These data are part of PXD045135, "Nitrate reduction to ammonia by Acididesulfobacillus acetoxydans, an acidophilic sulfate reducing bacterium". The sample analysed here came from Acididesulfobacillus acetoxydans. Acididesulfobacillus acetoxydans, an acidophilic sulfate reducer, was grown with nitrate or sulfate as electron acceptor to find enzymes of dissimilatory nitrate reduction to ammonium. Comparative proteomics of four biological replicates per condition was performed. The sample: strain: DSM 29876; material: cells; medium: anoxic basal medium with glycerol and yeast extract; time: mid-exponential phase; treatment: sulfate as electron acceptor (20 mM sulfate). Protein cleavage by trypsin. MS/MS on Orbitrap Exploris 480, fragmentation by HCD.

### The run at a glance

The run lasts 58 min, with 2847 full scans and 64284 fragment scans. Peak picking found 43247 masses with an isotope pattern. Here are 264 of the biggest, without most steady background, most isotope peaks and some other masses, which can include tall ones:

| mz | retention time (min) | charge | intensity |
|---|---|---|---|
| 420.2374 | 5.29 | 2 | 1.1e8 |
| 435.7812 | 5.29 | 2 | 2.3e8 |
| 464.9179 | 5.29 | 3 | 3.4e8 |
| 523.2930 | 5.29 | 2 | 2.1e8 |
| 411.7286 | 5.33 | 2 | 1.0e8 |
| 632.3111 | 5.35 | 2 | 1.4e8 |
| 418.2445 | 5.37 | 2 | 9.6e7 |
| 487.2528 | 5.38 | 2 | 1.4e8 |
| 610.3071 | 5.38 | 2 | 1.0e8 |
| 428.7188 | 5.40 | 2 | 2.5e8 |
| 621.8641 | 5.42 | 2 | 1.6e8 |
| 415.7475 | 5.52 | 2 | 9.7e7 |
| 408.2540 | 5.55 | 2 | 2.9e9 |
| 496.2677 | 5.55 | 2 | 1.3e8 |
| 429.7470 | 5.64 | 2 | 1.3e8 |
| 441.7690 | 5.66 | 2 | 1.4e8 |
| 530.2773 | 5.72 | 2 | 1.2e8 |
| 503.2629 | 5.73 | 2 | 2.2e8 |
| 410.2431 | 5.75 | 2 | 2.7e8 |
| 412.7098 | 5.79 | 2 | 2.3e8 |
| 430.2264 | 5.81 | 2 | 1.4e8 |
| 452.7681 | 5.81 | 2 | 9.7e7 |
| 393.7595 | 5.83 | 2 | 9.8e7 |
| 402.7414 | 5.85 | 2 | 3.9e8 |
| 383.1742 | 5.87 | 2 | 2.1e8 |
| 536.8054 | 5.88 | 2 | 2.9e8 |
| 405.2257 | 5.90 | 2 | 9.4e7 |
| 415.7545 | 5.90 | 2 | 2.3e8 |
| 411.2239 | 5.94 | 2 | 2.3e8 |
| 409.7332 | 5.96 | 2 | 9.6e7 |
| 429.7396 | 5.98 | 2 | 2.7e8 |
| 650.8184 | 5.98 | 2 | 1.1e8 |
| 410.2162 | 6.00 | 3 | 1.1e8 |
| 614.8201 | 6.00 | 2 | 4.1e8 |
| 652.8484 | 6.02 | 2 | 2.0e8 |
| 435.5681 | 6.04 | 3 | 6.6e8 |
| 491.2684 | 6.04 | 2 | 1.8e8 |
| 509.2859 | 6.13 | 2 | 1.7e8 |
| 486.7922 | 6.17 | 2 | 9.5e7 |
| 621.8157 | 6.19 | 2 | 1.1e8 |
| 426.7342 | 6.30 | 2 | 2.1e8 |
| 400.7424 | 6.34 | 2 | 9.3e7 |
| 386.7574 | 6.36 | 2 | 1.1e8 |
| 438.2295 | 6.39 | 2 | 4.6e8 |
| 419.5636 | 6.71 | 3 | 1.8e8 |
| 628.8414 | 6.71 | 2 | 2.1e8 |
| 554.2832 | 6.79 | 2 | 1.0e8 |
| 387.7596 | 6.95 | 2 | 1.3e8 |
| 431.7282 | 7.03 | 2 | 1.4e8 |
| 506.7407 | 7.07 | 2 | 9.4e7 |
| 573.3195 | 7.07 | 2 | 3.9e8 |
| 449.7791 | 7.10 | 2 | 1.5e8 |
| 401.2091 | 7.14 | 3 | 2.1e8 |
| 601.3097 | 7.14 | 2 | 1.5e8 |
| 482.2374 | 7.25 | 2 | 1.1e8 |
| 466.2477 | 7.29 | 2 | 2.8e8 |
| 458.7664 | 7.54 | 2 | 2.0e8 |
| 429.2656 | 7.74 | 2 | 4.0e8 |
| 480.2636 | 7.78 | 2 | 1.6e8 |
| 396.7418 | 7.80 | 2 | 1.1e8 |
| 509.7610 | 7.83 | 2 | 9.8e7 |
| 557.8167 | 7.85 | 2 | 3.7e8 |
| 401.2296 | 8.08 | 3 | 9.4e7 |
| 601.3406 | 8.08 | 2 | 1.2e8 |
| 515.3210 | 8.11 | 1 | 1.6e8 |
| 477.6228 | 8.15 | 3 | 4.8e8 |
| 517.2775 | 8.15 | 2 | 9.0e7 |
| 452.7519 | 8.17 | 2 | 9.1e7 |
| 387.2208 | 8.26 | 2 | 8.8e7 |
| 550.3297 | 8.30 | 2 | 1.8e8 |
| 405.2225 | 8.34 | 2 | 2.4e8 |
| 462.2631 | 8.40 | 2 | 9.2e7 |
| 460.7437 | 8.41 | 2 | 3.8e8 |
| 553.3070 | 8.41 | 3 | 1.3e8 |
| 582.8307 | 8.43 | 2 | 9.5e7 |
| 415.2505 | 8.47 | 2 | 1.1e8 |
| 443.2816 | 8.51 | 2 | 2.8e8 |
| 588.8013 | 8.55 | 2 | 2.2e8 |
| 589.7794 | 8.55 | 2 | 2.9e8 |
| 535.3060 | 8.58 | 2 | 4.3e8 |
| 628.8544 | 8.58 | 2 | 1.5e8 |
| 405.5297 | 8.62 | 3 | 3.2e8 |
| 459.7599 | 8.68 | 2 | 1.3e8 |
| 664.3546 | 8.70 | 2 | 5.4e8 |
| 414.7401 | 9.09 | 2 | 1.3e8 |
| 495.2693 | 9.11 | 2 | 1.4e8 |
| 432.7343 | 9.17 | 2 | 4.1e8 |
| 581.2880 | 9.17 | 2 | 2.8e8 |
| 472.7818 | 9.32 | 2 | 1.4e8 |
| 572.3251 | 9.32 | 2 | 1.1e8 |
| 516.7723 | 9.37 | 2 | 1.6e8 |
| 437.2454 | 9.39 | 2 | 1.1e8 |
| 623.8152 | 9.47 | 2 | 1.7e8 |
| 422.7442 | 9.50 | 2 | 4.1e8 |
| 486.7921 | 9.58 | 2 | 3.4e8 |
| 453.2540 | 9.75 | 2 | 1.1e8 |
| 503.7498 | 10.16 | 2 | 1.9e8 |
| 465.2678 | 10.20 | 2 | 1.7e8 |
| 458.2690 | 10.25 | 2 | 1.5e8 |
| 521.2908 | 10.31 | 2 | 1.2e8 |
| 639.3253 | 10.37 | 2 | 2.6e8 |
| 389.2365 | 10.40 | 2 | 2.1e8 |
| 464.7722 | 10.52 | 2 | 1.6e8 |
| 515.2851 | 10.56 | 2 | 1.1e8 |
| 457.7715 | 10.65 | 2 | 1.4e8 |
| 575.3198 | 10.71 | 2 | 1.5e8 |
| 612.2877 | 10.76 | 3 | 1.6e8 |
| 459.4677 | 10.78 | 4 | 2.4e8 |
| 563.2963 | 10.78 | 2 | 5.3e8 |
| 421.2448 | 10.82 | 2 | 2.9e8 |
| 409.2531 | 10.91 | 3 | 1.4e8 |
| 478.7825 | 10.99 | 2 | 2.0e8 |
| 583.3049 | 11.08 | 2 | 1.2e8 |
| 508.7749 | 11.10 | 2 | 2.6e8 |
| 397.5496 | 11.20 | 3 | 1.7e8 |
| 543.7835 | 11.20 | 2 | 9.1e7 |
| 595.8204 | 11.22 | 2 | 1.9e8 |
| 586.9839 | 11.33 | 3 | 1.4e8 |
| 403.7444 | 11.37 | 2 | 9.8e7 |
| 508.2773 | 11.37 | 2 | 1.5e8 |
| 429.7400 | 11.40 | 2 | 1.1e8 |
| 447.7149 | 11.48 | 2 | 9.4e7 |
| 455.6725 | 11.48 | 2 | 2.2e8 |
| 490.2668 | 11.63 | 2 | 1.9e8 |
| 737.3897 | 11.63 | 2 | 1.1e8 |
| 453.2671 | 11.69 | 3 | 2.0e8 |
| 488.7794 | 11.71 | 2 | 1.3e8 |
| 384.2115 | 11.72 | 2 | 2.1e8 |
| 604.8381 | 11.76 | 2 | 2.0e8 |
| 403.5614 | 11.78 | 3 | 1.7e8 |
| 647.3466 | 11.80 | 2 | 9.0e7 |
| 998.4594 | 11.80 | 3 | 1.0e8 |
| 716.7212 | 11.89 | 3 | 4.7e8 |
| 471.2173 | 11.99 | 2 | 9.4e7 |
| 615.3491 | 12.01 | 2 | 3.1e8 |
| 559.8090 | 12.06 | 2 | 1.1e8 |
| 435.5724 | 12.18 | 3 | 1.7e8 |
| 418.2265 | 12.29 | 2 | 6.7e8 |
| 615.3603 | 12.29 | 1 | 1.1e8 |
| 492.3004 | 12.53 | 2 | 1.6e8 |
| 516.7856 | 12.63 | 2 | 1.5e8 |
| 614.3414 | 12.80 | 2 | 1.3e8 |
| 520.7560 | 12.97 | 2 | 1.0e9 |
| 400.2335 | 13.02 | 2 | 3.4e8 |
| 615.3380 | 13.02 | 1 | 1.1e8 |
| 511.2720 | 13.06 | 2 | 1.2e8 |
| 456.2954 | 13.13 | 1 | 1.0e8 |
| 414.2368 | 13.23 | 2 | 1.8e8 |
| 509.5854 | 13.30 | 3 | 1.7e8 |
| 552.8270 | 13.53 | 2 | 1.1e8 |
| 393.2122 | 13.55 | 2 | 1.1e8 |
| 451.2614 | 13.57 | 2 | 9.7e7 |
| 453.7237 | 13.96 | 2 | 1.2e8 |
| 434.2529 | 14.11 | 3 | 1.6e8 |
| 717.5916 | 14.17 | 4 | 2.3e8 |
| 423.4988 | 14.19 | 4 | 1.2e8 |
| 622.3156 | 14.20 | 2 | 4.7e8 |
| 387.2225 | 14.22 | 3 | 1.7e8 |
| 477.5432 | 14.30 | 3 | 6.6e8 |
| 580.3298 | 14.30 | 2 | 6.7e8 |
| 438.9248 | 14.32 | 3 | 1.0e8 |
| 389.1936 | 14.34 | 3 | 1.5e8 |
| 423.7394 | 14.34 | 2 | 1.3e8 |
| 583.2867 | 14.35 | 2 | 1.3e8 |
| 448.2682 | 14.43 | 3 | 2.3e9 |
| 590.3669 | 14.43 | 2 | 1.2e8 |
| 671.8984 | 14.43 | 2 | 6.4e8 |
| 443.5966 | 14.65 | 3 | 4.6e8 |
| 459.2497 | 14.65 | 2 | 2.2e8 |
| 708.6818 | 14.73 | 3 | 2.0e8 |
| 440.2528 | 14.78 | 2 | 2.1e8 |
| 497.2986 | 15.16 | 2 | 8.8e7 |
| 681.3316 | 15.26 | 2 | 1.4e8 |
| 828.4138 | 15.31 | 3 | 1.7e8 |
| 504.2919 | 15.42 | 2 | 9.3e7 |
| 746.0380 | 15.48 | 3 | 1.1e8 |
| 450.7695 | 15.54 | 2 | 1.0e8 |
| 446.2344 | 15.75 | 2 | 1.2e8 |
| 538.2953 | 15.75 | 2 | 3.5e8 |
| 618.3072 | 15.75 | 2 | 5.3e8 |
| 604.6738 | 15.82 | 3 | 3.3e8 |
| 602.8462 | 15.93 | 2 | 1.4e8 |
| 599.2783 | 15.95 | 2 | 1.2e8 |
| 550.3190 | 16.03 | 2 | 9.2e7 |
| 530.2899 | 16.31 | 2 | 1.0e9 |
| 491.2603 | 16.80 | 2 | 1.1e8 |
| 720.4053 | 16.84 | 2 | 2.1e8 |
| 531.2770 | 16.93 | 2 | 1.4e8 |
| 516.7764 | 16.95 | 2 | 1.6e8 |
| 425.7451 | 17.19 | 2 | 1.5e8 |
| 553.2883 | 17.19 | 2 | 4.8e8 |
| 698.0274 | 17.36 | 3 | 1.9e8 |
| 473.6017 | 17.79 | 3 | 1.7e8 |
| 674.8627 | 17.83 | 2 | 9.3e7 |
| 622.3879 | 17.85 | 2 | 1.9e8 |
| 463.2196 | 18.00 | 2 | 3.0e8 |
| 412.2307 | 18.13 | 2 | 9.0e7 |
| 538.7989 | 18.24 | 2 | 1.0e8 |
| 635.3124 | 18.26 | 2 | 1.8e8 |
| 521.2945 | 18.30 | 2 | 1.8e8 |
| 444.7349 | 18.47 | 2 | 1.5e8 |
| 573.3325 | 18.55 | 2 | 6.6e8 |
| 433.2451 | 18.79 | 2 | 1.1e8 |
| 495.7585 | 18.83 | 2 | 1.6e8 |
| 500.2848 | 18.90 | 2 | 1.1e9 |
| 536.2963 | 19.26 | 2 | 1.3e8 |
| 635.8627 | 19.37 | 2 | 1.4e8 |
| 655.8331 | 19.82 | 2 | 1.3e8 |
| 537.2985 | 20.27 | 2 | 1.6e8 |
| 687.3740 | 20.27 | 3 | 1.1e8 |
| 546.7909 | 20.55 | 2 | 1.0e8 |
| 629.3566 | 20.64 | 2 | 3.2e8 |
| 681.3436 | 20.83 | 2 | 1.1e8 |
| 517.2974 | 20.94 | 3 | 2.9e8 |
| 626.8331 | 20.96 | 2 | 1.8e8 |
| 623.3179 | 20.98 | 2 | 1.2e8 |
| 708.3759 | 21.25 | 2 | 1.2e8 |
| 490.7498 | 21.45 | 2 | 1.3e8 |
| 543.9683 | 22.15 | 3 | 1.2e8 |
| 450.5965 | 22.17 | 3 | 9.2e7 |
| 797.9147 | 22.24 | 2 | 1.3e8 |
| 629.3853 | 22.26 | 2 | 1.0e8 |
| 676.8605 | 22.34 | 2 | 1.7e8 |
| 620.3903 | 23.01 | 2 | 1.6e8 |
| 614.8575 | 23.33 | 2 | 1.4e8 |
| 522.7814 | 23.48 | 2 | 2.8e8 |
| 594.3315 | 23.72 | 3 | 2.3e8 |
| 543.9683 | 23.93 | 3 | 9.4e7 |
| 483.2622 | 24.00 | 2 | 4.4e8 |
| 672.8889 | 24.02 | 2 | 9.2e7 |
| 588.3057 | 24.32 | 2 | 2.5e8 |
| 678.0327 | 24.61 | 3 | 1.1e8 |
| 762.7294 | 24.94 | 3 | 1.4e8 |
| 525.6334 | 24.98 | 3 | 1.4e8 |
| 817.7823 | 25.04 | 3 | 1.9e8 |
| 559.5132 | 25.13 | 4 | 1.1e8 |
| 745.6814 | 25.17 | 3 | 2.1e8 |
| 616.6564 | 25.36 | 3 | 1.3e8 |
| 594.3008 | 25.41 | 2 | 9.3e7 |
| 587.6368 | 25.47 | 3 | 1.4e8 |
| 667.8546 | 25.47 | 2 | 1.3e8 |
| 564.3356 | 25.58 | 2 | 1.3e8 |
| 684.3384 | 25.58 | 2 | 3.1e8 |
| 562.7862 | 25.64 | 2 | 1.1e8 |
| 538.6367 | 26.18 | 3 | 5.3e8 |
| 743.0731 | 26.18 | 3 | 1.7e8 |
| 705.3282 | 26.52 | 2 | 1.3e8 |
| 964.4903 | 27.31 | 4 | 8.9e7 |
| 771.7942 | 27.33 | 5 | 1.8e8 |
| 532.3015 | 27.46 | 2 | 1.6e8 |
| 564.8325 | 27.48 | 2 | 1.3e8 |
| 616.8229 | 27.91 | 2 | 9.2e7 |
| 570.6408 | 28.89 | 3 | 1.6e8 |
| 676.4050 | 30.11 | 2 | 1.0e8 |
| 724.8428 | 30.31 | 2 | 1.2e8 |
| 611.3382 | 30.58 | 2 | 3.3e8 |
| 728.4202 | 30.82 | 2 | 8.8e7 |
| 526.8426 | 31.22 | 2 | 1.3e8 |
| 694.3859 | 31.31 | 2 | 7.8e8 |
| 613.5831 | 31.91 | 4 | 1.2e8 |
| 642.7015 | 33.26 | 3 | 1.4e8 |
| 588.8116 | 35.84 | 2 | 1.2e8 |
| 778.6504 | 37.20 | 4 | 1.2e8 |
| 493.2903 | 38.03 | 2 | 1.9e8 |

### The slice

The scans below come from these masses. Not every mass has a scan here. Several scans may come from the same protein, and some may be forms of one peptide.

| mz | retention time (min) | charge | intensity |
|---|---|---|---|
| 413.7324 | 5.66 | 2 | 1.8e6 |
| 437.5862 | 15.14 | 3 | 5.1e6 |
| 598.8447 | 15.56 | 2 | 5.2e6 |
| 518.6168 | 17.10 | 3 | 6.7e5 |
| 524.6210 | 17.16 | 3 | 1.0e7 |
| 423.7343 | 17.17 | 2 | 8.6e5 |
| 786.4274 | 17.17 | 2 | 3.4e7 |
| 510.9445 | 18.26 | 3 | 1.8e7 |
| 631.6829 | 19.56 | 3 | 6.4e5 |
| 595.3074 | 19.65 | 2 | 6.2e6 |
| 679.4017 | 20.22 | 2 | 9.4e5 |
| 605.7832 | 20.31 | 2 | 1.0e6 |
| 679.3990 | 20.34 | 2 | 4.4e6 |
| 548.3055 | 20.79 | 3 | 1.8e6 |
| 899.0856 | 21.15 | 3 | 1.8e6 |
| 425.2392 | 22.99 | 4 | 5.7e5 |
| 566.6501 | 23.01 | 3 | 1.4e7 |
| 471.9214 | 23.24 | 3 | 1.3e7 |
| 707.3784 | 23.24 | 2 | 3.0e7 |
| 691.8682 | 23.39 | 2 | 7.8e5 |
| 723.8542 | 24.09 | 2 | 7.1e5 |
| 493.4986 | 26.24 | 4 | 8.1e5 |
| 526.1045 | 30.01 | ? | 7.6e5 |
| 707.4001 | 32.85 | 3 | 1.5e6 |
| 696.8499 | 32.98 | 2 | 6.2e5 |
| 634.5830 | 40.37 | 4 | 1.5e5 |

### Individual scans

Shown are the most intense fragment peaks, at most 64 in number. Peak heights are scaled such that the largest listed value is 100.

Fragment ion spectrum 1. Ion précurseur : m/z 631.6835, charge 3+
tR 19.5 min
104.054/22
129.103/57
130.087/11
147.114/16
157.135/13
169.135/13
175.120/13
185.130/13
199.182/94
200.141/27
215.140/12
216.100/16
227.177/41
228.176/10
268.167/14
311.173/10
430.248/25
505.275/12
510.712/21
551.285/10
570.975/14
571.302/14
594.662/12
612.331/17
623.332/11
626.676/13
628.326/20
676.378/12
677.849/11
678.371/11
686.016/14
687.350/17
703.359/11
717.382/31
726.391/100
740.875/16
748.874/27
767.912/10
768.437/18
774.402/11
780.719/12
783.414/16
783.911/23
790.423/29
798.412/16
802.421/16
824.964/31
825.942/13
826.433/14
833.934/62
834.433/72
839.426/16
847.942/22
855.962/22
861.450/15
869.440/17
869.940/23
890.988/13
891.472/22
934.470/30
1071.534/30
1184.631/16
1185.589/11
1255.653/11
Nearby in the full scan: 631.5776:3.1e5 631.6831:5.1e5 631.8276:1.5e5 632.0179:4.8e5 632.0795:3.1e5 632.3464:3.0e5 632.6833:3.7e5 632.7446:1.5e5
Annotated peaks: y13++ (726.39), a2+ (199.18), y15++ 13C (834.43), y15++ (833.93), y1-H2O+ (129.10), b2+ (227.18), y13-H2O++ (717.38), y8+ (934.47), y9+ (1071.53), y3-H2O+ (430.25), y14++ 13C (783.91), y11++ (628.33), y14++ (783.41), y1+ (147.11), internal PVA (268.17), y4+ (505.28), y14-H2O++ (774.40), y1-NH3+ (130.09), y11+ (1255.65), internal NPV (311.17)
Matches:
1. LLTNPVALHGDEKGW(+15.99)VK - 70%
2. something else - 30%
From: Ferredoxin-NADP+ reductase (DEACI_2509, A0A8S0VXP4), if the peptide is right

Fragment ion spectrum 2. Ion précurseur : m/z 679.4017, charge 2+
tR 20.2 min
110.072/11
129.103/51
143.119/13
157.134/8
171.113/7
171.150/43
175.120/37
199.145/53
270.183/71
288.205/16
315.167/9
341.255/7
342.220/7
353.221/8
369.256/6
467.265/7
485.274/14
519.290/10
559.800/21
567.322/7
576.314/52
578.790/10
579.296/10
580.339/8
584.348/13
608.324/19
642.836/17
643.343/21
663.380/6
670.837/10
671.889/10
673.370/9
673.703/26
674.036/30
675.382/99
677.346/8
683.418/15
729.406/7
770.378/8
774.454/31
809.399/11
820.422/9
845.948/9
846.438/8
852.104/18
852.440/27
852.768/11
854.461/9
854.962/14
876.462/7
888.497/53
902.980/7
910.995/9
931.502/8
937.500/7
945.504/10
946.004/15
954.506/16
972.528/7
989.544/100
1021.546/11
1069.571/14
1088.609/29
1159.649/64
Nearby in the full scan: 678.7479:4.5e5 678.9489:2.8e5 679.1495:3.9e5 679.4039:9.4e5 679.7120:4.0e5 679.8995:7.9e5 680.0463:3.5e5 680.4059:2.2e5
Annotated peaks: y10+ (989.54), y7+ (675.38), b3+ (270.18), y12+ (1159.65), b2+ (199.15), y9+ (888.50), y6+ (576.31), a2+ (171.15), y1+ (175.12), y8+ (774.45), y11+ (1088.61), b7+ (683.42), b6+ (584.35), internal VA-CO (143.12), y5+ (519.29), internal VTN (315.17), a4+ (341.26), b6-NH3+ (567.32), y10-NH3+ (972.53), internal VA (171.11), b4+ (369.26)
Matches:
1. VVAVTNVVGSSVAR - 99%
From: Glutamine--fructose-6-phosphate aminotransferase [isomerizing] (glmS, A0A8S0VW29)

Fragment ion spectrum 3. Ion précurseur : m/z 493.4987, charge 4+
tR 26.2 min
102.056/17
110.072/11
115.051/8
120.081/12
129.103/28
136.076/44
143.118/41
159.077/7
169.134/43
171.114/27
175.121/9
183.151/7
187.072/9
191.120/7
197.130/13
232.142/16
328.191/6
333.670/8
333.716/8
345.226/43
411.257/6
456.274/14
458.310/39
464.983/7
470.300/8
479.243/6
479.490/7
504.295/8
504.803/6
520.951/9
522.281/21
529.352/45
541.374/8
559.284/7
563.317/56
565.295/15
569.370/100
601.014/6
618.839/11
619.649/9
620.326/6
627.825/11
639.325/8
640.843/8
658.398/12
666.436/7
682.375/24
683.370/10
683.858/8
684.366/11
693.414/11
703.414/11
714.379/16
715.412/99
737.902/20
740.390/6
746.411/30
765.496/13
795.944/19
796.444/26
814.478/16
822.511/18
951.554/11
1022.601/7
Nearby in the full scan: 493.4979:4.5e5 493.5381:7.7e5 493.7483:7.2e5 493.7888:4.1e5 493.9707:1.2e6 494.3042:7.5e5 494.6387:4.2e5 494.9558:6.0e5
Annotated peaks: immonium Y (136.08), y12+++ (522.28), immonium E (102.06), y11++ (714.38), y13+++ (565.30), immonium F (120.08), immonium H (110.07), y14+++ (619.65), y1+ (175.12), y10++ (640.84), b2+ (115.05), y5++ (333.67), y15++++ 13C (479.49), y15++++ (479.24)
Matches:
1. GGYEHFMLKEIHEQPR - 90%
From: Glutamine--fructose-6-phosphate aminotransferase [isomerizing] (glmS, A0A8S0VW29)

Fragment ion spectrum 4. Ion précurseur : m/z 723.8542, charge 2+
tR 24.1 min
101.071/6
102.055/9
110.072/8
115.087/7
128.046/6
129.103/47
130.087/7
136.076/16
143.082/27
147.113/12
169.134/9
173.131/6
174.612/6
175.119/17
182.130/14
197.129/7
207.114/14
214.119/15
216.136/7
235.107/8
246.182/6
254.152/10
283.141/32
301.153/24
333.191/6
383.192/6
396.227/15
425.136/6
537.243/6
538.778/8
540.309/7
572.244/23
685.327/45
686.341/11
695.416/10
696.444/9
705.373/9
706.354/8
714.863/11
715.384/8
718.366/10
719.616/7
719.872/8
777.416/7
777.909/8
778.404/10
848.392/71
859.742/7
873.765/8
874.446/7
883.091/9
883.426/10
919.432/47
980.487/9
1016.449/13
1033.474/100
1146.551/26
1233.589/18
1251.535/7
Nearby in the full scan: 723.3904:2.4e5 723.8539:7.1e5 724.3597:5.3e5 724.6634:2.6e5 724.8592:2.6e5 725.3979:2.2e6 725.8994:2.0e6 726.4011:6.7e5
Annotated peaks: y9+ (1033.47), y7+ (848.39), y8+ (919.43), y6+ (685.33), b4-H2O+ (283.14), b2+ (143.08), y10+ (1146.55), b4+ (301.15), y5+ (572.24), y11+ (1233.59), y1+ (175.12), immonium Y (136.08), b3+ (214.12), b5-H2O+ (396.23), internal AY-CO (207.11), y9-NH3+ (1016.45), immonium E (102.06), internal AY (235.11), a2+ (115.09)
Matches:
1. AAASINAYLNGEN(-17.03)R - 40%
2. AAASINAYLN(-17.03)GENR - 35%
3. something else - 25%
From: Ferredoxin-NADP+ reductase (DEACI_2509, A0A8S0VXP4), if the peptide is right

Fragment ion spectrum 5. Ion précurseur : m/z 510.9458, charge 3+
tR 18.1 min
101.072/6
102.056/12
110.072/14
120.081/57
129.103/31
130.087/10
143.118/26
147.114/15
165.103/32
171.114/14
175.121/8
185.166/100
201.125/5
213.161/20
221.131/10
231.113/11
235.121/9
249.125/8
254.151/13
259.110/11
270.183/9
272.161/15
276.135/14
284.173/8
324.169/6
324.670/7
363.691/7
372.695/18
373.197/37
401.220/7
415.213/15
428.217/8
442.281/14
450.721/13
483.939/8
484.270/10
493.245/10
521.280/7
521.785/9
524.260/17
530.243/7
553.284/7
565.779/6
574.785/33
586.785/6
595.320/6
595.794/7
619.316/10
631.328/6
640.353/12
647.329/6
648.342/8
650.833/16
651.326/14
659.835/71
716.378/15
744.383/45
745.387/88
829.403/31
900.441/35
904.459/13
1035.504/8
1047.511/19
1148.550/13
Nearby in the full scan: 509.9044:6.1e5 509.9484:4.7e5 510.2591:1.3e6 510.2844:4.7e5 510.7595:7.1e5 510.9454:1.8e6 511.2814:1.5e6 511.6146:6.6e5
Annotated peaks: a2+ (185.17), y12++ (659.84), immonium F (120.08), y8+ (900.44), y10++ (574.79), y1-H2O+ (129.10), y7+ (829.40), internal IG-CO (143.12), b2+ (213.16), y9+ (1047.51), y9++ (524.26), y12-H2O++ (650.83), y1+ (147.11), internal GLT (272.16), y3+ (415.21), y13++ (716.38), y12-NH3++ (651.33), internal FAG (276.14), internal IG (171.11), immonium H (110.07), y10+ (1148.55), internal GLT-H2O (254.15), y8++ (450.72), internal TF-H2O (231.11), internal TF-CO (221.13), y1-NH3+ (130.09), b3+ (270.18), internal TF (249.13), y2+ (284.17), y4+ (530.24), y11++ (631.33), y10-H2O++ (565.78)
Matches:
1. VIGLTFAGNKDMHK - 99%
From: Glutamine--fructose-6-phosphate aminotransferase [isomerizing] (glmS, A0A8S0VW29)

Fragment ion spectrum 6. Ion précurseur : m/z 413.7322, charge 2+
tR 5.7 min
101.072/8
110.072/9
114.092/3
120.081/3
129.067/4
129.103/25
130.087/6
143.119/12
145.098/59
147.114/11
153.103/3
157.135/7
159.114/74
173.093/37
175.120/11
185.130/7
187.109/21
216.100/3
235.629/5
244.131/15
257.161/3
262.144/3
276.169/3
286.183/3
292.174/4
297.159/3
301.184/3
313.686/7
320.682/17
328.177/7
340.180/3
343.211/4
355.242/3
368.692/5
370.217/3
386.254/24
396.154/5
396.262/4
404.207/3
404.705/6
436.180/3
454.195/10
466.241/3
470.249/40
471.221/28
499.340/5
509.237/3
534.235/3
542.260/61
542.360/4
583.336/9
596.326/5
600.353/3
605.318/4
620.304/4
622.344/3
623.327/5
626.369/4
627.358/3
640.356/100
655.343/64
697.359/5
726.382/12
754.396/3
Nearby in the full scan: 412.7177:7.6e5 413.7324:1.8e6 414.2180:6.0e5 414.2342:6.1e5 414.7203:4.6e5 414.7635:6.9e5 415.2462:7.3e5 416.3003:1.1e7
Annotated peaks: y6+ (640.36), a2+ (159.11), y4+ (470.25), b2+ (187.11), y6++ (320.68), b3+ (244.13), y1+ (175.12), immonium H (110.07), y5+ (583.34), y4++ (235.63), y6-NH3+ (623.33), y5++ (292.17), y7++ (370.22), y6-H2O+ (622.34), y2+ (276.17)
Matches:
1. SVGIGHTR - 99%
From: Glutamine--fructose-6-phosphate aminotransferase [isomerizing] (glmS, A0A8S0VW29)

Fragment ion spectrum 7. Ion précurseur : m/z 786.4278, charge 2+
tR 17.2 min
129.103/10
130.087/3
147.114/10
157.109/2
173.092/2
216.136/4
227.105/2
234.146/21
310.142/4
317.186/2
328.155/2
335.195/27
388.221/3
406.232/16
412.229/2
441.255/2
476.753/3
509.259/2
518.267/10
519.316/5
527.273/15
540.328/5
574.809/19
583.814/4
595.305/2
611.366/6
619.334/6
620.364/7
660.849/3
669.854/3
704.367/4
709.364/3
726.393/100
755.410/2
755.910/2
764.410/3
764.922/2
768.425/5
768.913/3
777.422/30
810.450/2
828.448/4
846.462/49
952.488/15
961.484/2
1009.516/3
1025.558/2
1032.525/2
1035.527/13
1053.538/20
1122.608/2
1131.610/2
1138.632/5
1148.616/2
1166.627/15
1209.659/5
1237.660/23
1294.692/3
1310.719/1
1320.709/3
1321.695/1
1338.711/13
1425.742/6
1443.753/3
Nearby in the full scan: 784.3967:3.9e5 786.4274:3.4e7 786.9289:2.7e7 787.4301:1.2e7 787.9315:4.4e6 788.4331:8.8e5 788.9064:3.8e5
Annotated peaks: b7+ (726.39), y8+ (846.46), precursor-H2O++ (777.42), y3+ (335.20), b12+ (1237.66), y2+ (234.15), b10+ (1053.54), b11-H2O++ (574.81), y4+ (406.23), b9+ (952.49), b11+ (1166.63), b10++ (527.27), b10-H2O+ (1035.53), b13+ (1338.71), b10-H2O++ (518.27), y1+ (147.11), y1-H2O+ (129.10), y6+ (620.36), b12++ (619.33), b14+ (1425.74), b6+ (611.37), a12+ (1209.66), y5+ (519.32), b5+ (540.33), a11+ (1138.63), y2-H2O+ (216.14), internal PET-H2O (310.14), y8-H2O+ (828.45), b14-H2O++ (704.37), b11++ (583.81), b7-NH3+ (709.36), b13++ (669.85), b13-H2O++ (660.85), b13-H2O+ (1320.71), y1-NH3+ (130.09), b9++ (476.75), y4-H2O+ (388.22), b8++ (412.23), y10+ (1032.53), b4+ (441.26), internal PE (227.11), y3-H2O+ (317.19), internal PET (328.16), internal AT (173.09), b11-H2O+ (1148.62), y9+ (961.48), a13+ (1310.72)
Matches:
1. RGNIVADPETLATSK - 99%
From: Ferredoxin-NADP+ reductase (DEACI_2509, A0A8S0VXP4)

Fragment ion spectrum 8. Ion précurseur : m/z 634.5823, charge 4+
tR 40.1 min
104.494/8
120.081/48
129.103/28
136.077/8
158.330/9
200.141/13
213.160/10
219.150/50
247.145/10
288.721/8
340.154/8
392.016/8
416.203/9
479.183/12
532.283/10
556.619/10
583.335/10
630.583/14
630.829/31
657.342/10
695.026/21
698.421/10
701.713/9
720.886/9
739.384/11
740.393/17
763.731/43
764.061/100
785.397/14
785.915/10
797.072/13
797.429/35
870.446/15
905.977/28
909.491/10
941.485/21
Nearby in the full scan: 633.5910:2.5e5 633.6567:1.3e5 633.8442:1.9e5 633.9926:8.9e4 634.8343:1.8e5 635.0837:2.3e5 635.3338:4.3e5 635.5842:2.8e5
Annotated peaks: y21+++ 13C (764.06), a2+ (219.15), immonium F (120.08), y21+++ (763.73), y1-H2O+ (129.10), y17++ (905.98), y15++ (785.40), b22+++ (797.07), y7+ (698.42), b2+ (247.15), y19+++ (701.71), immonium Y (136.08)
Matches:
1. FVADYEIKFGESHGEKPAPTGKK - 90%
From: Ferredoxin-NADP+ reductase (DEACI_2509, A0A8S0VXP4)

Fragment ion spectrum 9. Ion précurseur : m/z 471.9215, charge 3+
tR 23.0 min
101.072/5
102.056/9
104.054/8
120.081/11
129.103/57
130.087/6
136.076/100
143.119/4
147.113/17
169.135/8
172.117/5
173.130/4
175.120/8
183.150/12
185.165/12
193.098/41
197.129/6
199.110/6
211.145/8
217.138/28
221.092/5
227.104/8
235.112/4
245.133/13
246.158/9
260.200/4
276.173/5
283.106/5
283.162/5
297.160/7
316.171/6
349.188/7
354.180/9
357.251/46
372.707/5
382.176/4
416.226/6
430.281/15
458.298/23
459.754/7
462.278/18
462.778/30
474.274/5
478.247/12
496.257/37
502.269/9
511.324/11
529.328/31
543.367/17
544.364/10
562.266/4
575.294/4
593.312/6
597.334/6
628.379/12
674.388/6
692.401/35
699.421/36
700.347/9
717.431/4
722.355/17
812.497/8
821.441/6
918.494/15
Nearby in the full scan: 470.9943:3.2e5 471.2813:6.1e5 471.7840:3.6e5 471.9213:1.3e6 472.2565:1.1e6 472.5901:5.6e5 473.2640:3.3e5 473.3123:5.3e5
Annotated peaks: immonium Y (136.08), y1-H2O+ (129.10), y3+ (357.25), a2+ (193.10), b4+ (496.26), y6+ (692.40), y4+ (458.30), b6+ (722.36), y1+ (147.11), y8+ (918.49), internal PI-CO (183.15), b4-H2O+ (478.25), immonium F (120.08), y5-H2O+ (511.32), internal KFPE (502.27), immonium E (102.06), internal PI (211.15), internal PE (227.10), y8++ (459.75), b3+ (349.19), b5++ (297.16), y1-NH3+ (130.09), y6-H2O+ (674.39), y10++ (597.33), b5+ (593.31), y7+ (821.44), internal TP (199.11), internal KF (276.17), b2+ (221.09), y2+ (260.20), b5-H2O+ (575.29)
Matches:
1. GYKFPEYATPIK - 99%
From: Ferredoxin-NADP+ reductase (DEACI_2509, A0A8S0VXP4)

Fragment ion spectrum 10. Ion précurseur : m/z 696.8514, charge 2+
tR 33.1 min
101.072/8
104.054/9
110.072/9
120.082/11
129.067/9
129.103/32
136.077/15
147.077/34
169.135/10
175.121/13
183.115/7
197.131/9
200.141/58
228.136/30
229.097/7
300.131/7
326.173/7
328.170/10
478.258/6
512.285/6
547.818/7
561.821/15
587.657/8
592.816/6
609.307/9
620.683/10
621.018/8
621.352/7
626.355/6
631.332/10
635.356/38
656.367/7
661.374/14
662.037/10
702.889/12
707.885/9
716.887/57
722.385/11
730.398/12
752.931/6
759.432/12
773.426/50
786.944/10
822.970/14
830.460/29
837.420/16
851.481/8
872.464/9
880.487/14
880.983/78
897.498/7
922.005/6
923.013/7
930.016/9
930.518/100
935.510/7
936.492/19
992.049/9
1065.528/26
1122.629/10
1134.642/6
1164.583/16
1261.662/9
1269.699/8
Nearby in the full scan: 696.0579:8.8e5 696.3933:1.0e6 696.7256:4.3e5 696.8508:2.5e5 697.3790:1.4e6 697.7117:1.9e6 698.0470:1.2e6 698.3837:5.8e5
Annotated peaks: y9+ (1065.53), y8+ (936.49), y7+ (837.42), y10+ (1164.58), y1+ (175.12), y6+ (722.39), immonium F (120.08), y11++ (631.33), b3+ (328.17), y11+ (1261.66), y5+ (609.31), immonium M (104.05), b2+ (229.10)
Matches:
1. MPVEVDIASEFR - 99%
From: Glutamine--fructose-6-phosphate aminotransferase [isomerizing] (glmS, A0A8S0VW29)

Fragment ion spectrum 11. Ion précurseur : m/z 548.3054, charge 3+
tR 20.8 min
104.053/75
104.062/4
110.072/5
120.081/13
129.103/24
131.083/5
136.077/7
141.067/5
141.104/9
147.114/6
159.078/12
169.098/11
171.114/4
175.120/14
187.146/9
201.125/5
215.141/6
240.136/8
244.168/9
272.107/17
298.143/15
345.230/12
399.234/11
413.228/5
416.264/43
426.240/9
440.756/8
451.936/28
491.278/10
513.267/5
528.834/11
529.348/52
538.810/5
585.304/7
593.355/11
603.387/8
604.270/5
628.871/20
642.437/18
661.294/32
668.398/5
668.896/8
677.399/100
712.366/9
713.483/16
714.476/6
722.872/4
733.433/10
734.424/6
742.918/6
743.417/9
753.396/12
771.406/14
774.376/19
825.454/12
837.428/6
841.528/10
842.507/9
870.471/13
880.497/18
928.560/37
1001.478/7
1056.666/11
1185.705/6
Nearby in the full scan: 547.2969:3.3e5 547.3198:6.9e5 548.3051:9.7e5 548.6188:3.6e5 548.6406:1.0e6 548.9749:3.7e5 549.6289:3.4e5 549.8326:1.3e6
Annotated peaks: y13++ (677.40), immonium M (104.05), y5+ (529.35), y4+ (416.26), y9+ (928.56), y13+++ (451.94), y12++ (628.87), y6+ (642.44), b3-H2O+ (272.11), y7+ (713.48), internal PAE (298.14), y1+ (175.12), b2+ (159.08), y3+ (345.23), internal PA (169.10), y4-NH3+ (399.23), y10+ (1056.67), y10++ (528.83), y11++ (593.36), y8+ (841.53), internal PA-CO (141.10), y14++ 13C (743.42), internal PAEK (426.24), y13-NH3++ (668.90), b10+ (1001.48), y11+ (1185.71), y14++ (742.92), a2+ (131.08), b2-H2O+ (141.07), internal PAEKS (513.27), y13-H2O++ (668.40), internal AV (171.11)
Matches:
1. GTMPAEKSQALIAAVR - 99%
From: Glutamine--fructose-6-phosphate aminotransferase [isomerizing] (glmS, A0A8S0VW29)
Another precursor seems to contribute: GREIEVSVLGNDEAR, 3+, precursor 548.62. Ions: b5+ (585.30), y5+ (604.27), y6+ (661.29), b7+ (771.41), y7+ (774.38), b8+ (870.47)

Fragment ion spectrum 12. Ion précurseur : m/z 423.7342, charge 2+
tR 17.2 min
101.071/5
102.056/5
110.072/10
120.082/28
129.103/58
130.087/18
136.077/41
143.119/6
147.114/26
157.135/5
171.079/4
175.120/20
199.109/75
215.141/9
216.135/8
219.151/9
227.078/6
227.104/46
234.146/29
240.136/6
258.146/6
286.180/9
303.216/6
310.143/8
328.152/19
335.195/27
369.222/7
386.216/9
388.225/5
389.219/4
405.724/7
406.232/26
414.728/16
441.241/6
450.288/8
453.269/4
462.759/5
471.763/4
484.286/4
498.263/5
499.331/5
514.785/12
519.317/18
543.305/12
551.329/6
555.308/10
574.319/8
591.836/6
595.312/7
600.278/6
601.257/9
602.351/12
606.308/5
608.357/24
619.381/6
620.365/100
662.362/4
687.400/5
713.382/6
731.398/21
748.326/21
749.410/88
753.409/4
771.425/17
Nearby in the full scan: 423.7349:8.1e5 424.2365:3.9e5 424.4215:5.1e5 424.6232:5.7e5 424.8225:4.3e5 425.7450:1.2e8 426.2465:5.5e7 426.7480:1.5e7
Against scan 7, the neutral mass is about 725.39 Da lighter. The two peak together, so the shorter may have broken off the longer in the ion source. Shared peaks include that scan's y1+, y2+, y3+, y4+, y5+ and y6+. Moved by the same mass: that scan's b9+ to 227.10 (b2+ here), b10+ to 328.15 (b3+ here), b11+ to 441.24 (b4+ here).
Annotated peaks: y6+ (620.37), y7+ (749.41), a2+ (199.11), y1-H2O+ (129.10), b2+ (227.10), y2+ (234.15), y3+ (335.20), y4+ (406.23), y1+ (147.11), y7-H2O+ (731.40), b3+ (328.15), y1-NH3+ (130.09), y5+ (519.32), precursor-H2O++ (414.73), y6-H2O+ (602.35), internal TLA (286.18), internal TL (215.14), b3-H2O+ (310.14), y2-H2O+ (216.14), b6-H2O+ (595.31), b4+ (441.24), immonium E (102.06), y4-H2O+ (388.23)
Matches:
1. PETLATSK - 99%
From: Ferredoxin-NADP+ reductase (DEACI_2509, A0A8S0VXP4)

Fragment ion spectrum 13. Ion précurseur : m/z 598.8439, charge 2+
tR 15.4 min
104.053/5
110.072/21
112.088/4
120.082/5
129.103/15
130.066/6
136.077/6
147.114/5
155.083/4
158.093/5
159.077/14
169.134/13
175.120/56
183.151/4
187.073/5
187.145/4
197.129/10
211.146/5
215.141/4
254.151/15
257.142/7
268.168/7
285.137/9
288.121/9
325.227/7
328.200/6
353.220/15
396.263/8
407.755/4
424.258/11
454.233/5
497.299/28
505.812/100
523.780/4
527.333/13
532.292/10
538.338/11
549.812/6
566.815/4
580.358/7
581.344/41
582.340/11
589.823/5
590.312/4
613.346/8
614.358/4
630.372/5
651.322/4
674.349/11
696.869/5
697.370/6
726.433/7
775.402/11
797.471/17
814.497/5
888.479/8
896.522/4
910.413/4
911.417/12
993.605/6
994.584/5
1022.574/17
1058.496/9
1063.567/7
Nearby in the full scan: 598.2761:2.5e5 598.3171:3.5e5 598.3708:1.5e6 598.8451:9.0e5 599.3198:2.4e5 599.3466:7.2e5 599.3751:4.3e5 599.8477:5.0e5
Annotated peaks: y9++ (505.81), y1+ (175.12), y9-NH3++ (497.30), b10+ (1022.57), y7-NH3+ (797.47), a2+ (159.08), internal PV-CO (169.13), internal PV (197.13), y5-NH3+ (613.35), y6-NH3+ (726.43), internal PVA (268.17), y1-NH3+ (158.09), y5+ (630.37), b2+ (187.07), y7+ (814.50), b5+ (454.23), immonium R-NH3 (112.09), y7++ (407.76)
Matches:
1. GEPVAIGRLER - 99%
From: Ferredoxin-NADP+ reductase (DEACI_2509, A0A8S0VXP4)

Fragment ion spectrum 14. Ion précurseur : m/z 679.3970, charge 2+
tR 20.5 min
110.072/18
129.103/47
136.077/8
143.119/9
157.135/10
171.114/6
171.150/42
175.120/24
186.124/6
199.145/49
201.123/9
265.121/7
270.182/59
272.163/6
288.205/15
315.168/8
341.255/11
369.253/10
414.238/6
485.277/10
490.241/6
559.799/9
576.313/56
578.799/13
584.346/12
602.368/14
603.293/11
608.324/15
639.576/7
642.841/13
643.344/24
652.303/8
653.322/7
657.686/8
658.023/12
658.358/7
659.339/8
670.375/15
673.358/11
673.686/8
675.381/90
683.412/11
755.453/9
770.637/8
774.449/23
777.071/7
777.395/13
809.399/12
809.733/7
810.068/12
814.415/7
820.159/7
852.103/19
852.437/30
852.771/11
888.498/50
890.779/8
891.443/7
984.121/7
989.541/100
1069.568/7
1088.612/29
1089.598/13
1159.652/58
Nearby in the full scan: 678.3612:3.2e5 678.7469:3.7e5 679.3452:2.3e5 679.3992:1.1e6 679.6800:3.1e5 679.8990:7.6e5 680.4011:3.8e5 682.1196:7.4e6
Same precursor as scan 2 and at about the same time. Shared peaks include scan 2's y1+, y6+, y7+, y8+, y9+, y10+, y11+ and y12+.
Annotated peaks: y10+ (989.54), y7+ (675.38), b3+ (270.18), y12+ (1159.65), y6+ (576.31), y9+ (888.50), b2+ (199.15), a2+ (171.15), y11+ (1088.61), y1+ (175.12), y8+ (774.45), b6+ (584.35), a4+ (341.26), b7+ (683.41), b4+ (369.25), internal VT (201.12), internal VA-CO (143.12), internal VTN (315.17), y7-NH3+ (658.36), internal VTNV (414.24), internal VA (171.11), internal AVT (272.16)
Matches:
1. VVAVTNVVGSSVAR - 99%
From: Glutamine--fructose-6-phosphate aminotransferase [isomerizing] (glmS, A0A8S0VW29)

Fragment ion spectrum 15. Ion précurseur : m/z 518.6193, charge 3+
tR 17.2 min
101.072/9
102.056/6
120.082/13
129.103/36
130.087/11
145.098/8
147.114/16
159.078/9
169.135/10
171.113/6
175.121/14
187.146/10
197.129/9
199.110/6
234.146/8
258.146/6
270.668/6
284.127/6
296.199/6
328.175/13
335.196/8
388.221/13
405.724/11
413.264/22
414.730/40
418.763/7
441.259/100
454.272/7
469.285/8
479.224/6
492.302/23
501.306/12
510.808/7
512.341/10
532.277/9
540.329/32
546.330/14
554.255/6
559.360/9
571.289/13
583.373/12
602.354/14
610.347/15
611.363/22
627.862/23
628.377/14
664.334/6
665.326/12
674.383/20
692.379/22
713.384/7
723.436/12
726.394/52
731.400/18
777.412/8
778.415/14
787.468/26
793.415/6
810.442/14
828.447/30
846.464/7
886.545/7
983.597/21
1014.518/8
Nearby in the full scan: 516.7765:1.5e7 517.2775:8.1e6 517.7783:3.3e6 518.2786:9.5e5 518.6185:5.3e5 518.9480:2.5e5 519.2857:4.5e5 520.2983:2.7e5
Compared with scan 7, the neutral mass is about 18.00 Da lighter. Shared peaks include scan 7's b4+, b5+, b6+, b7+, y1+ and y2+. Moved by the same mass: scan 7's y4+ to 388.22, y5+ to 501.31, y6+ to 602.35, y8+ to 828.45, y10+ to 1014.52.
Annotated peaks: b4+ (441.26), b7+ (726.39), y8++ (414.73), y1-H2O+ (129.10), b5+ (540.33), y8+ (828.45), a4+ (413.26), b6+ (611.36), y7+ (731.40), y1+ (147.11), y6+ (602.35), y8-H2O+ (810.44), b3+ (328.18), y4+ (388.22), a6+ (583.37), y5+ (501.31), y1-NH3+ (130.09), y8-H2O++ (405.72), y10+ (1014.52), y2+ (234.15), y7-H2O+ (713.38), internal VA (171.11), b5++ (270.67), internal ADP (284.13), immonium E (102.06)
Matches:
1. RGNIVADPETLAT(-18.01)SK - 50%
2. RGNIVADPET(-18.01)LATSK - 15%
3. something else - 35%
From: Ferredoxin-NADP+ reductase (DEACI_2509, A0A8S0VXP4), if the peptide is right

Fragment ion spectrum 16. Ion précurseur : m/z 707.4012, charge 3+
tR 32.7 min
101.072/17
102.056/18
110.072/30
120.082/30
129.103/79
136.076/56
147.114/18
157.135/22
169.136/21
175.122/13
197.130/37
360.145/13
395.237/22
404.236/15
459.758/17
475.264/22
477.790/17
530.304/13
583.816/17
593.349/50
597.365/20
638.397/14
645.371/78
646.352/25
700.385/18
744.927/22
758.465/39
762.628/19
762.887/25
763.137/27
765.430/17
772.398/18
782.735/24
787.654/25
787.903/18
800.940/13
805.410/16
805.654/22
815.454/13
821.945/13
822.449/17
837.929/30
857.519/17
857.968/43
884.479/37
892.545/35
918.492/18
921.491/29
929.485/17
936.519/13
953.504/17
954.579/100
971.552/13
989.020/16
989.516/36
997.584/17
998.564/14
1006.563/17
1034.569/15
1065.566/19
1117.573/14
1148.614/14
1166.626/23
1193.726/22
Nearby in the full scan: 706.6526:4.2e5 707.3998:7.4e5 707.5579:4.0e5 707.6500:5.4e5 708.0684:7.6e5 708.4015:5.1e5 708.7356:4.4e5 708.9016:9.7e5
Annotated peaks: y9+ (954.58), y6+ (645.37), b6+ (593.35), y7+ (758.47), immonium H (110.07), b11+ (1166.63), b8-H2O++ (395.24), y4+ (475.26), b10+ (1065.57), immonium E (102.06), b9-H2O+ (918.49), b11++ (583.82), immonium Q (101.07), y9++ (477.79), y8+ (857.52), b9-H2O++ (459.76), b8++ (404.24), b11-H2O+ (1148.61), y1+ (175.12), b9+ (936.52), internal TEE (360.15)
Matches:
1. HGTLALITEETPVIGLATQR - 99%
From: Glutamine--fructose-6-phosphate aminotransferase [isomerizing] (glmS, A0A8S0VW29)
Another precursor seems to contribute: NQRPLVLAISTNDGLGLNAR, 3+, precursor 708.07. Ions: y5+ (530.30), b8+ (892.55), y9+ (929.49), y11+ (1117.57)

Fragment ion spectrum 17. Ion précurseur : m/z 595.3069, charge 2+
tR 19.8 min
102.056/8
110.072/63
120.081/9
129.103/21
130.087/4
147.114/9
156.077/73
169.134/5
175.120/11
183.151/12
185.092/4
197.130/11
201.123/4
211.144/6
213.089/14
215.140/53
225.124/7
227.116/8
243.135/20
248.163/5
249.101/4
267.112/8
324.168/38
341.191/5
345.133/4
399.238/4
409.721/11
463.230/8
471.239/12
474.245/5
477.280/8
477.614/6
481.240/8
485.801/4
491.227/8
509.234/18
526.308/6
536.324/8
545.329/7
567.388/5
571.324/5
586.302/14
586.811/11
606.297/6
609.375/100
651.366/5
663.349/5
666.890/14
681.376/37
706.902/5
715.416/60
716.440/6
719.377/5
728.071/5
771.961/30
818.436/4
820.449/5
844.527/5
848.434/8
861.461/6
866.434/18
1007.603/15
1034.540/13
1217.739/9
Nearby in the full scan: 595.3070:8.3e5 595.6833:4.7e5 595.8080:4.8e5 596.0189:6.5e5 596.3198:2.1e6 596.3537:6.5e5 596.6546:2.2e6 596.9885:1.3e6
Annotated peaks: y1+ (156.08), immonium H (110.07), a2+ (215.14), y3+ (324.17), y6+ (681.38), b2+ (243.14), b7+ (866.43), b4+ (509.23), precursor-H2O++ (586.30), b9+ (1034.54), internal PL-CO (183.15), y4+ (471.24), y7++ (409.72), immonium F (120.08), b4-H2O+ (491.23), internal EH (267.11), y2+ (227.12), a4+ (481.24), a1+ (102.06), b7-H2O+ (848.43), b2-H2O+ (225.12), internal PLFPA (526.31), b5+ (606.30), internal PL (211.14), b6+ (719.38), y8++ (474.25), y6++ (341.19), internal EH-H2O (249.10), y7+ (818.44)
Matches:
1. ELEHPLFPAH - 99%
From: Uncharacterized protein (DEACI_2578, A0A8S0WPN9)

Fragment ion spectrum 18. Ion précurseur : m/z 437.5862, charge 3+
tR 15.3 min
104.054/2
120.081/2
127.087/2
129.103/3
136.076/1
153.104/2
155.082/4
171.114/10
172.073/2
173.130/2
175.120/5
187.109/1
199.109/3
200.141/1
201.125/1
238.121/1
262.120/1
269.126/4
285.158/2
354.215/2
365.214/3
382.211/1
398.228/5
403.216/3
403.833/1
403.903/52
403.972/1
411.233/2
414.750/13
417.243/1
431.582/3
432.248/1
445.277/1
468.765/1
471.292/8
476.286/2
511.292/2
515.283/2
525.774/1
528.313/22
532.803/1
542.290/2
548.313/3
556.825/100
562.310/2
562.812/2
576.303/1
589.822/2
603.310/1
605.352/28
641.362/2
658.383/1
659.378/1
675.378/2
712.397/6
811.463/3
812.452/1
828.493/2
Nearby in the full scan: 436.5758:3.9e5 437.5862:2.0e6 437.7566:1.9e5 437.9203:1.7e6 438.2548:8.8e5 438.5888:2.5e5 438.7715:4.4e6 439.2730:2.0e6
Annotated peaks: y10++ (556.83), y11+++ (403.90), y11++ (605.35), y9++ (528.31), y7++ (414.75), a2+ (171.11), y8++ (471.29), y6-NH3+ (712.40), y1+ (175.12), internal PG (155.08), internal PGN (269.13), y10-NH3++ (548.31), y7-NH3+ (811.46), y6++ (365.21), precursor-H2O+++ (431.58), b2+ (199.11), y3+ (403.22), y4-NH3+ (542.29), internal GN (172.07), y5-NH3+ (641.36), y7+ (828.49), internal PG-CO (127.09), internal GNI (285.16), immonium M (104.05), b3-H2O+ (238.12), internal PGNI (382.21), y5+ (658.38)
Matches:
1. TPGNIVAVRPMR - 99%
From: Cell shape-determining protein MreB (mreB, A0A8S0W6C3)

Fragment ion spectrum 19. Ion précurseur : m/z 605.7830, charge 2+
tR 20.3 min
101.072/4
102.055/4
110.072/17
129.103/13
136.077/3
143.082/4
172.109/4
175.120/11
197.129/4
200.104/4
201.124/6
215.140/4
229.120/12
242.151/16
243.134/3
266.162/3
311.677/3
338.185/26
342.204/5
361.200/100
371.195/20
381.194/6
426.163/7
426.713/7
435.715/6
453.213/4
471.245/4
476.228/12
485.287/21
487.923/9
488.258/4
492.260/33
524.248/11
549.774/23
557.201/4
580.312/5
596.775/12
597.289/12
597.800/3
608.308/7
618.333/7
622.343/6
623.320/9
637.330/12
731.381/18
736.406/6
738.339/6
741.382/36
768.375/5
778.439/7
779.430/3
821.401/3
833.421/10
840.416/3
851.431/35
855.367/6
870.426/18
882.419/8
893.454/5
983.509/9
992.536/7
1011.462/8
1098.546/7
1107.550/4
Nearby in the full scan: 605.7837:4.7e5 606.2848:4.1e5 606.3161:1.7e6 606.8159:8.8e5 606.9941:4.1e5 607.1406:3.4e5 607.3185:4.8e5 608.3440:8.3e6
Annotated peaks: y2+ (338.19), y5+ (637.33), precursor-H2O++ (596.78), y1+ (175.12), y4+ (524.25), y7+ (882.42), y8+ (1011.46), b4-NH3+ (426.16), b8-H2O+ (855.37), y6+ (768.38), y3+ (453.21), immonium E (102.06), b5-NH3+ (557.20), a1+ (101.07), a2+ (172.11), b2+ (200.10), immonium Y (136.08)
Matches:
1. QAENMLADYR - 99%
From: HTH-type transcriptional activator CmpR (DEACI_2559, A0A8S0W3Q0)

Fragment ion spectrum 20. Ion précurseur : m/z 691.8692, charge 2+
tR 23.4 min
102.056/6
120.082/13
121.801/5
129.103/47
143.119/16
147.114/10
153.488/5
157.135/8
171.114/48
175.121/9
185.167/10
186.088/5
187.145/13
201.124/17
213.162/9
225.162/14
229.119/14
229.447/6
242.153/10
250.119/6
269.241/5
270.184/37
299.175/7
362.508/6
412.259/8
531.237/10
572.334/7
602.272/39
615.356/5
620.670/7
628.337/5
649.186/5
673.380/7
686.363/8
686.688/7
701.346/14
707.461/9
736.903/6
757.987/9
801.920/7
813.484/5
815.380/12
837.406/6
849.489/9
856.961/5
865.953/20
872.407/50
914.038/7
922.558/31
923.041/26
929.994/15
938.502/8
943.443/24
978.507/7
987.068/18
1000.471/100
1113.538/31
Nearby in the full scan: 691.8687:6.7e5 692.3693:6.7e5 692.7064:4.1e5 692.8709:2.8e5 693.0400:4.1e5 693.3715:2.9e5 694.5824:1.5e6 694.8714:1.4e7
Annotated peaks: y11+ (1000.47), y9+ (872.41), b2+ (171.11), y6+ (602.27), b3+ (270.18), y12+ (1113.54), y10+ (943.44), a2+ (143.12), y7+ (701.35), y8+ (815.38), internal LGA (242.15), y5+ (531.24), internal VL-CO (185.17), y1+ (175.12), internal VL (213.16), internal LGAG (299.18), internal GAG (186.09)
Matches:
1. VAVLGAGNVAMD(-18.01)GAR - 85%
2. something else - 15%
From: Ferredoxin-NADP+ reductase (DEACI_2509, A0A8S0VXP4)

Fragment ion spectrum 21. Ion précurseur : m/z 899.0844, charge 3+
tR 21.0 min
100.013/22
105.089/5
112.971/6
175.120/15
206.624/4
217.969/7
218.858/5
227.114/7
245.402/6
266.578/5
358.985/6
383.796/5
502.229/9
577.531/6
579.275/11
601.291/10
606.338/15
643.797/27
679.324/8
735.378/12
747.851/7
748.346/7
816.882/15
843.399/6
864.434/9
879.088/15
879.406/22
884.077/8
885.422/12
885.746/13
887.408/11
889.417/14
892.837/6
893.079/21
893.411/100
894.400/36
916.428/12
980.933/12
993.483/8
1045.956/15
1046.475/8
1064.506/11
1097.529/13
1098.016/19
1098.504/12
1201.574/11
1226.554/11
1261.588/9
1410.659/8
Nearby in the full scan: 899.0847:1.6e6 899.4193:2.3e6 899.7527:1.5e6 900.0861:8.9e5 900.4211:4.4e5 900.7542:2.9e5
Annotated peaks: precursor-NH3+++ (893.41), b11++ (643.80), precursor-H2O+++ (893.08), y1+ (175.12), y5+ (606.34), y19++ (1097.53), b16++ (916.43), b17++ (980.93), y6+ (735.38), y9+ (1064.51), b10++ (579.28), y21++ (1226.55), y10+ (1201.57), y10++ (601.29), b4+ (502.23), y7+ (864.43), b12++ (679.32), y9-H2O+ (1046.48), y8+ (993.48), b13++ 13C (748.35), b2-NH3+ (227.11), b13++ (747.85), b15-NH3++ (843.40)
Matches:
1. SREEMPARAEEAHHAEEEGINFR - 99%
From: Ferredoxin-NADP+ reductase (DEACI_2509, A0A8S0VXP4)

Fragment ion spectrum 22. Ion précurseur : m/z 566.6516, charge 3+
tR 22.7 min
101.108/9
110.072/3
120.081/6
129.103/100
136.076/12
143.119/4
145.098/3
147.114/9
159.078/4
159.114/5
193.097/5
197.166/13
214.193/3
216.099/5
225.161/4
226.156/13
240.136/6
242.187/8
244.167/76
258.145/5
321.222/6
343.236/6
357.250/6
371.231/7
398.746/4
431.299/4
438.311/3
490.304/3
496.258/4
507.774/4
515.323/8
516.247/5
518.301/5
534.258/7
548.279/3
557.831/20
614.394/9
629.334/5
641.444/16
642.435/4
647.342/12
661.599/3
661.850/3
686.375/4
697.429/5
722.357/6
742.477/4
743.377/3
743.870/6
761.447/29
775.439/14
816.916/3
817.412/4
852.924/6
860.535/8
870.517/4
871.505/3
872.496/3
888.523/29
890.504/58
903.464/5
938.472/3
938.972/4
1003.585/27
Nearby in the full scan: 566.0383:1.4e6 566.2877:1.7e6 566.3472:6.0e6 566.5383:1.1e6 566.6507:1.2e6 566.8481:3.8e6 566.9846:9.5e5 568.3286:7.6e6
Compared with scan 9, the neutral mass is about 284.19 Da heavier. Shared peaks include scan 9's b4+, b6+ and y1+. Shifted by that mass: scan 9's y3+ to 641.44 (y6+ here), y4+ to 742.48 (y7+ here).
Annotated peaks: y1-H2O+ (129.10), y6+ (641.44), immonium Y (136.08), immonium K (101.11), y1+ (147.11), y6++ (321.22), b6+ (722.36), immonium F (120.08), a2+ (193.10), b4+ (496.26), y7+ (742.48), y4+ (431.30)
Matches:
1. GYKFPEYATPIKVGK - 90%
From: Ferredoxin-NADP+ reductase (DEACI_2509, A0A8S0VXP4)
Another precursor seems to contribute: KIEFVSALPK, 2+, precursor 566.35. Ions: b2+ (242.19), y2+ (244.17), y3+ (357.25), b3+ (371.23), y5+ (515.32), b4+ (518.30), y6+ (614.39), b7+ (775.44), b8+ (888.52), y8+ (890.50), y9+ (1003.59)

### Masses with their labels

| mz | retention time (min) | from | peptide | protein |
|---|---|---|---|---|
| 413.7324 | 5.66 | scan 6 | SVGIGHTR | glmS |
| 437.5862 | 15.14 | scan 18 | TPGNIVAVRPMR | mreB |
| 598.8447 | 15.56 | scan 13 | GEPVAIGRLER | Ferredoxin-NADP+ reductase (A0A8S0VXP4) |
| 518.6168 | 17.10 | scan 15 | RGNIVADPETLAT(-18.01)SK (uncertain) | Ferredoxin-NADP+ reductase (A0A8S0VXP4), if the peptide is right |
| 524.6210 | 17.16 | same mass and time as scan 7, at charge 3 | RGNIVADPETLATSK | Ferredoxin-NADP+ reductase (A0A8S0VXP4) |
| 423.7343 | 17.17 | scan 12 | PETLATSK | Ferredoxin-NADP+ reductase (A0A8S0VXP4) |
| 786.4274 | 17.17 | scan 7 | RGNIVADPETLATSK | Ferredoxin-NADP+ reductase (A0A8S0VXP4) |
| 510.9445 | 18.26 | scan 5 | VIGLTFAGNKDMHK | glmS |
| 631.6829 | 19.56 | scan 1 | LLTNPVALHGDEKGW(+15.99)VK (uncertain) | Ferredoxin-NADP+ reductase (A0A8S0VXP4), if the peptide is right |
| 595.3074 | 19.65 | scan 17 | ELEHPLFPAH | Uncharacterized protein (A0A8S0WPN9) |
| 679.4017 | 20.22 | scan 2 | VVAVTNVVGSSVAR | glmS |
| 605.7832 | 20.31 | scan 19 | QAENMLADYR | HTH-type transcriptional activator CmpR (A0A8S0W3Q0) |
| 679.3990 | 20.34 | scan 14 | VVAVTNVVGSSVAR | glmS |
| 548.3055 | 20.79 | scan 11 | GTMPAEKSQALIAAVR | glmS |
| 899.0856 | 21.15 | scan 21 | SREEMPARAEEAHHAEEEGINFR | Ferredoxin-NADP+ reductase (A0A8S0VXP4) |
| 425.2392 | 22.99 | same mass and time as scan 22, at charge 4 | GYKFPEYATPIKVGK | Ferredoxin-NADP+ reductase (A0A8S0VXP4) |
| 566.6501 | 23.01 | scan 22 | GYKFPEYATPIKVGK | Ferredoxin-NADP+ reductase (A0A8S0VXP4) |
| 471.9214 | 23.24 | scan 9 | GYKFPEYATPIK | Ferredoxin-NADP+ reductase (A0A8S0VXP4) |
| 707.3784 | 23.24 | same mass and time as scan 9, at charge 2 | GYKFPEYATPIK | Ferredoxin-NADP+ reductase (A0A8S0VXP4) |
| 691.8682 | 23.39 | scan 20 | VAVLGAGNVAMD(-18.01)GAR | Ferredoxin-NADP+ reductase (A0A8S0VXP4) |
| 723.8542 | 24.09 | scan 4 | AAASINAYLNGEN(-17.03)R (only a guess) | Ferredoxin-NADP+ reductase (A0A8S0VXP4), if the peptide is right |
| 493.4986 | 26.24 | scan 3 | GGYEHFMLKEIHEQPR | glmS |
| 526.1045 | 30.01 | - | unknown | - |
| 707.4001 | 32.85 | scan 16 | HGTLALITEETPVIGLATQR | glmS |
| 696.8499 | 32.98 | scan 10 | MPVEVDIASEFR | glmS |
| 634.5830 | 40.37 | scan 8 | FVADYEIKFGESHGEKPAPTGKK | Ferredoxin-NADP+ reductase (A0A8S0VXP4) |

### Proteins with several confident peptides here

- Scans 2, 3, 5, 6, 10, 11, 14 and 16: 7 peptides of Glutamine--fructose-6-phosphate aminotransferase [isomerizing] (glmS, A0A8S0VW29). These scans cover residues 67-74, 247-262, 320-331, 369-382, 423-438, 504-523 and 543-556 of its 608 residues.
- Scans 7, 8, 9, 12, 13, 20, 21 and 22: 8 peptides of Ferredoxin-NADP+ reductase (DEACI_2509, A0A8S0VXP4). These scans cover residues 108-141, 267-281, 283-297, 314-336 and 412-426 of its 467 residues. Scans 1, 4 and 15 may belong here too.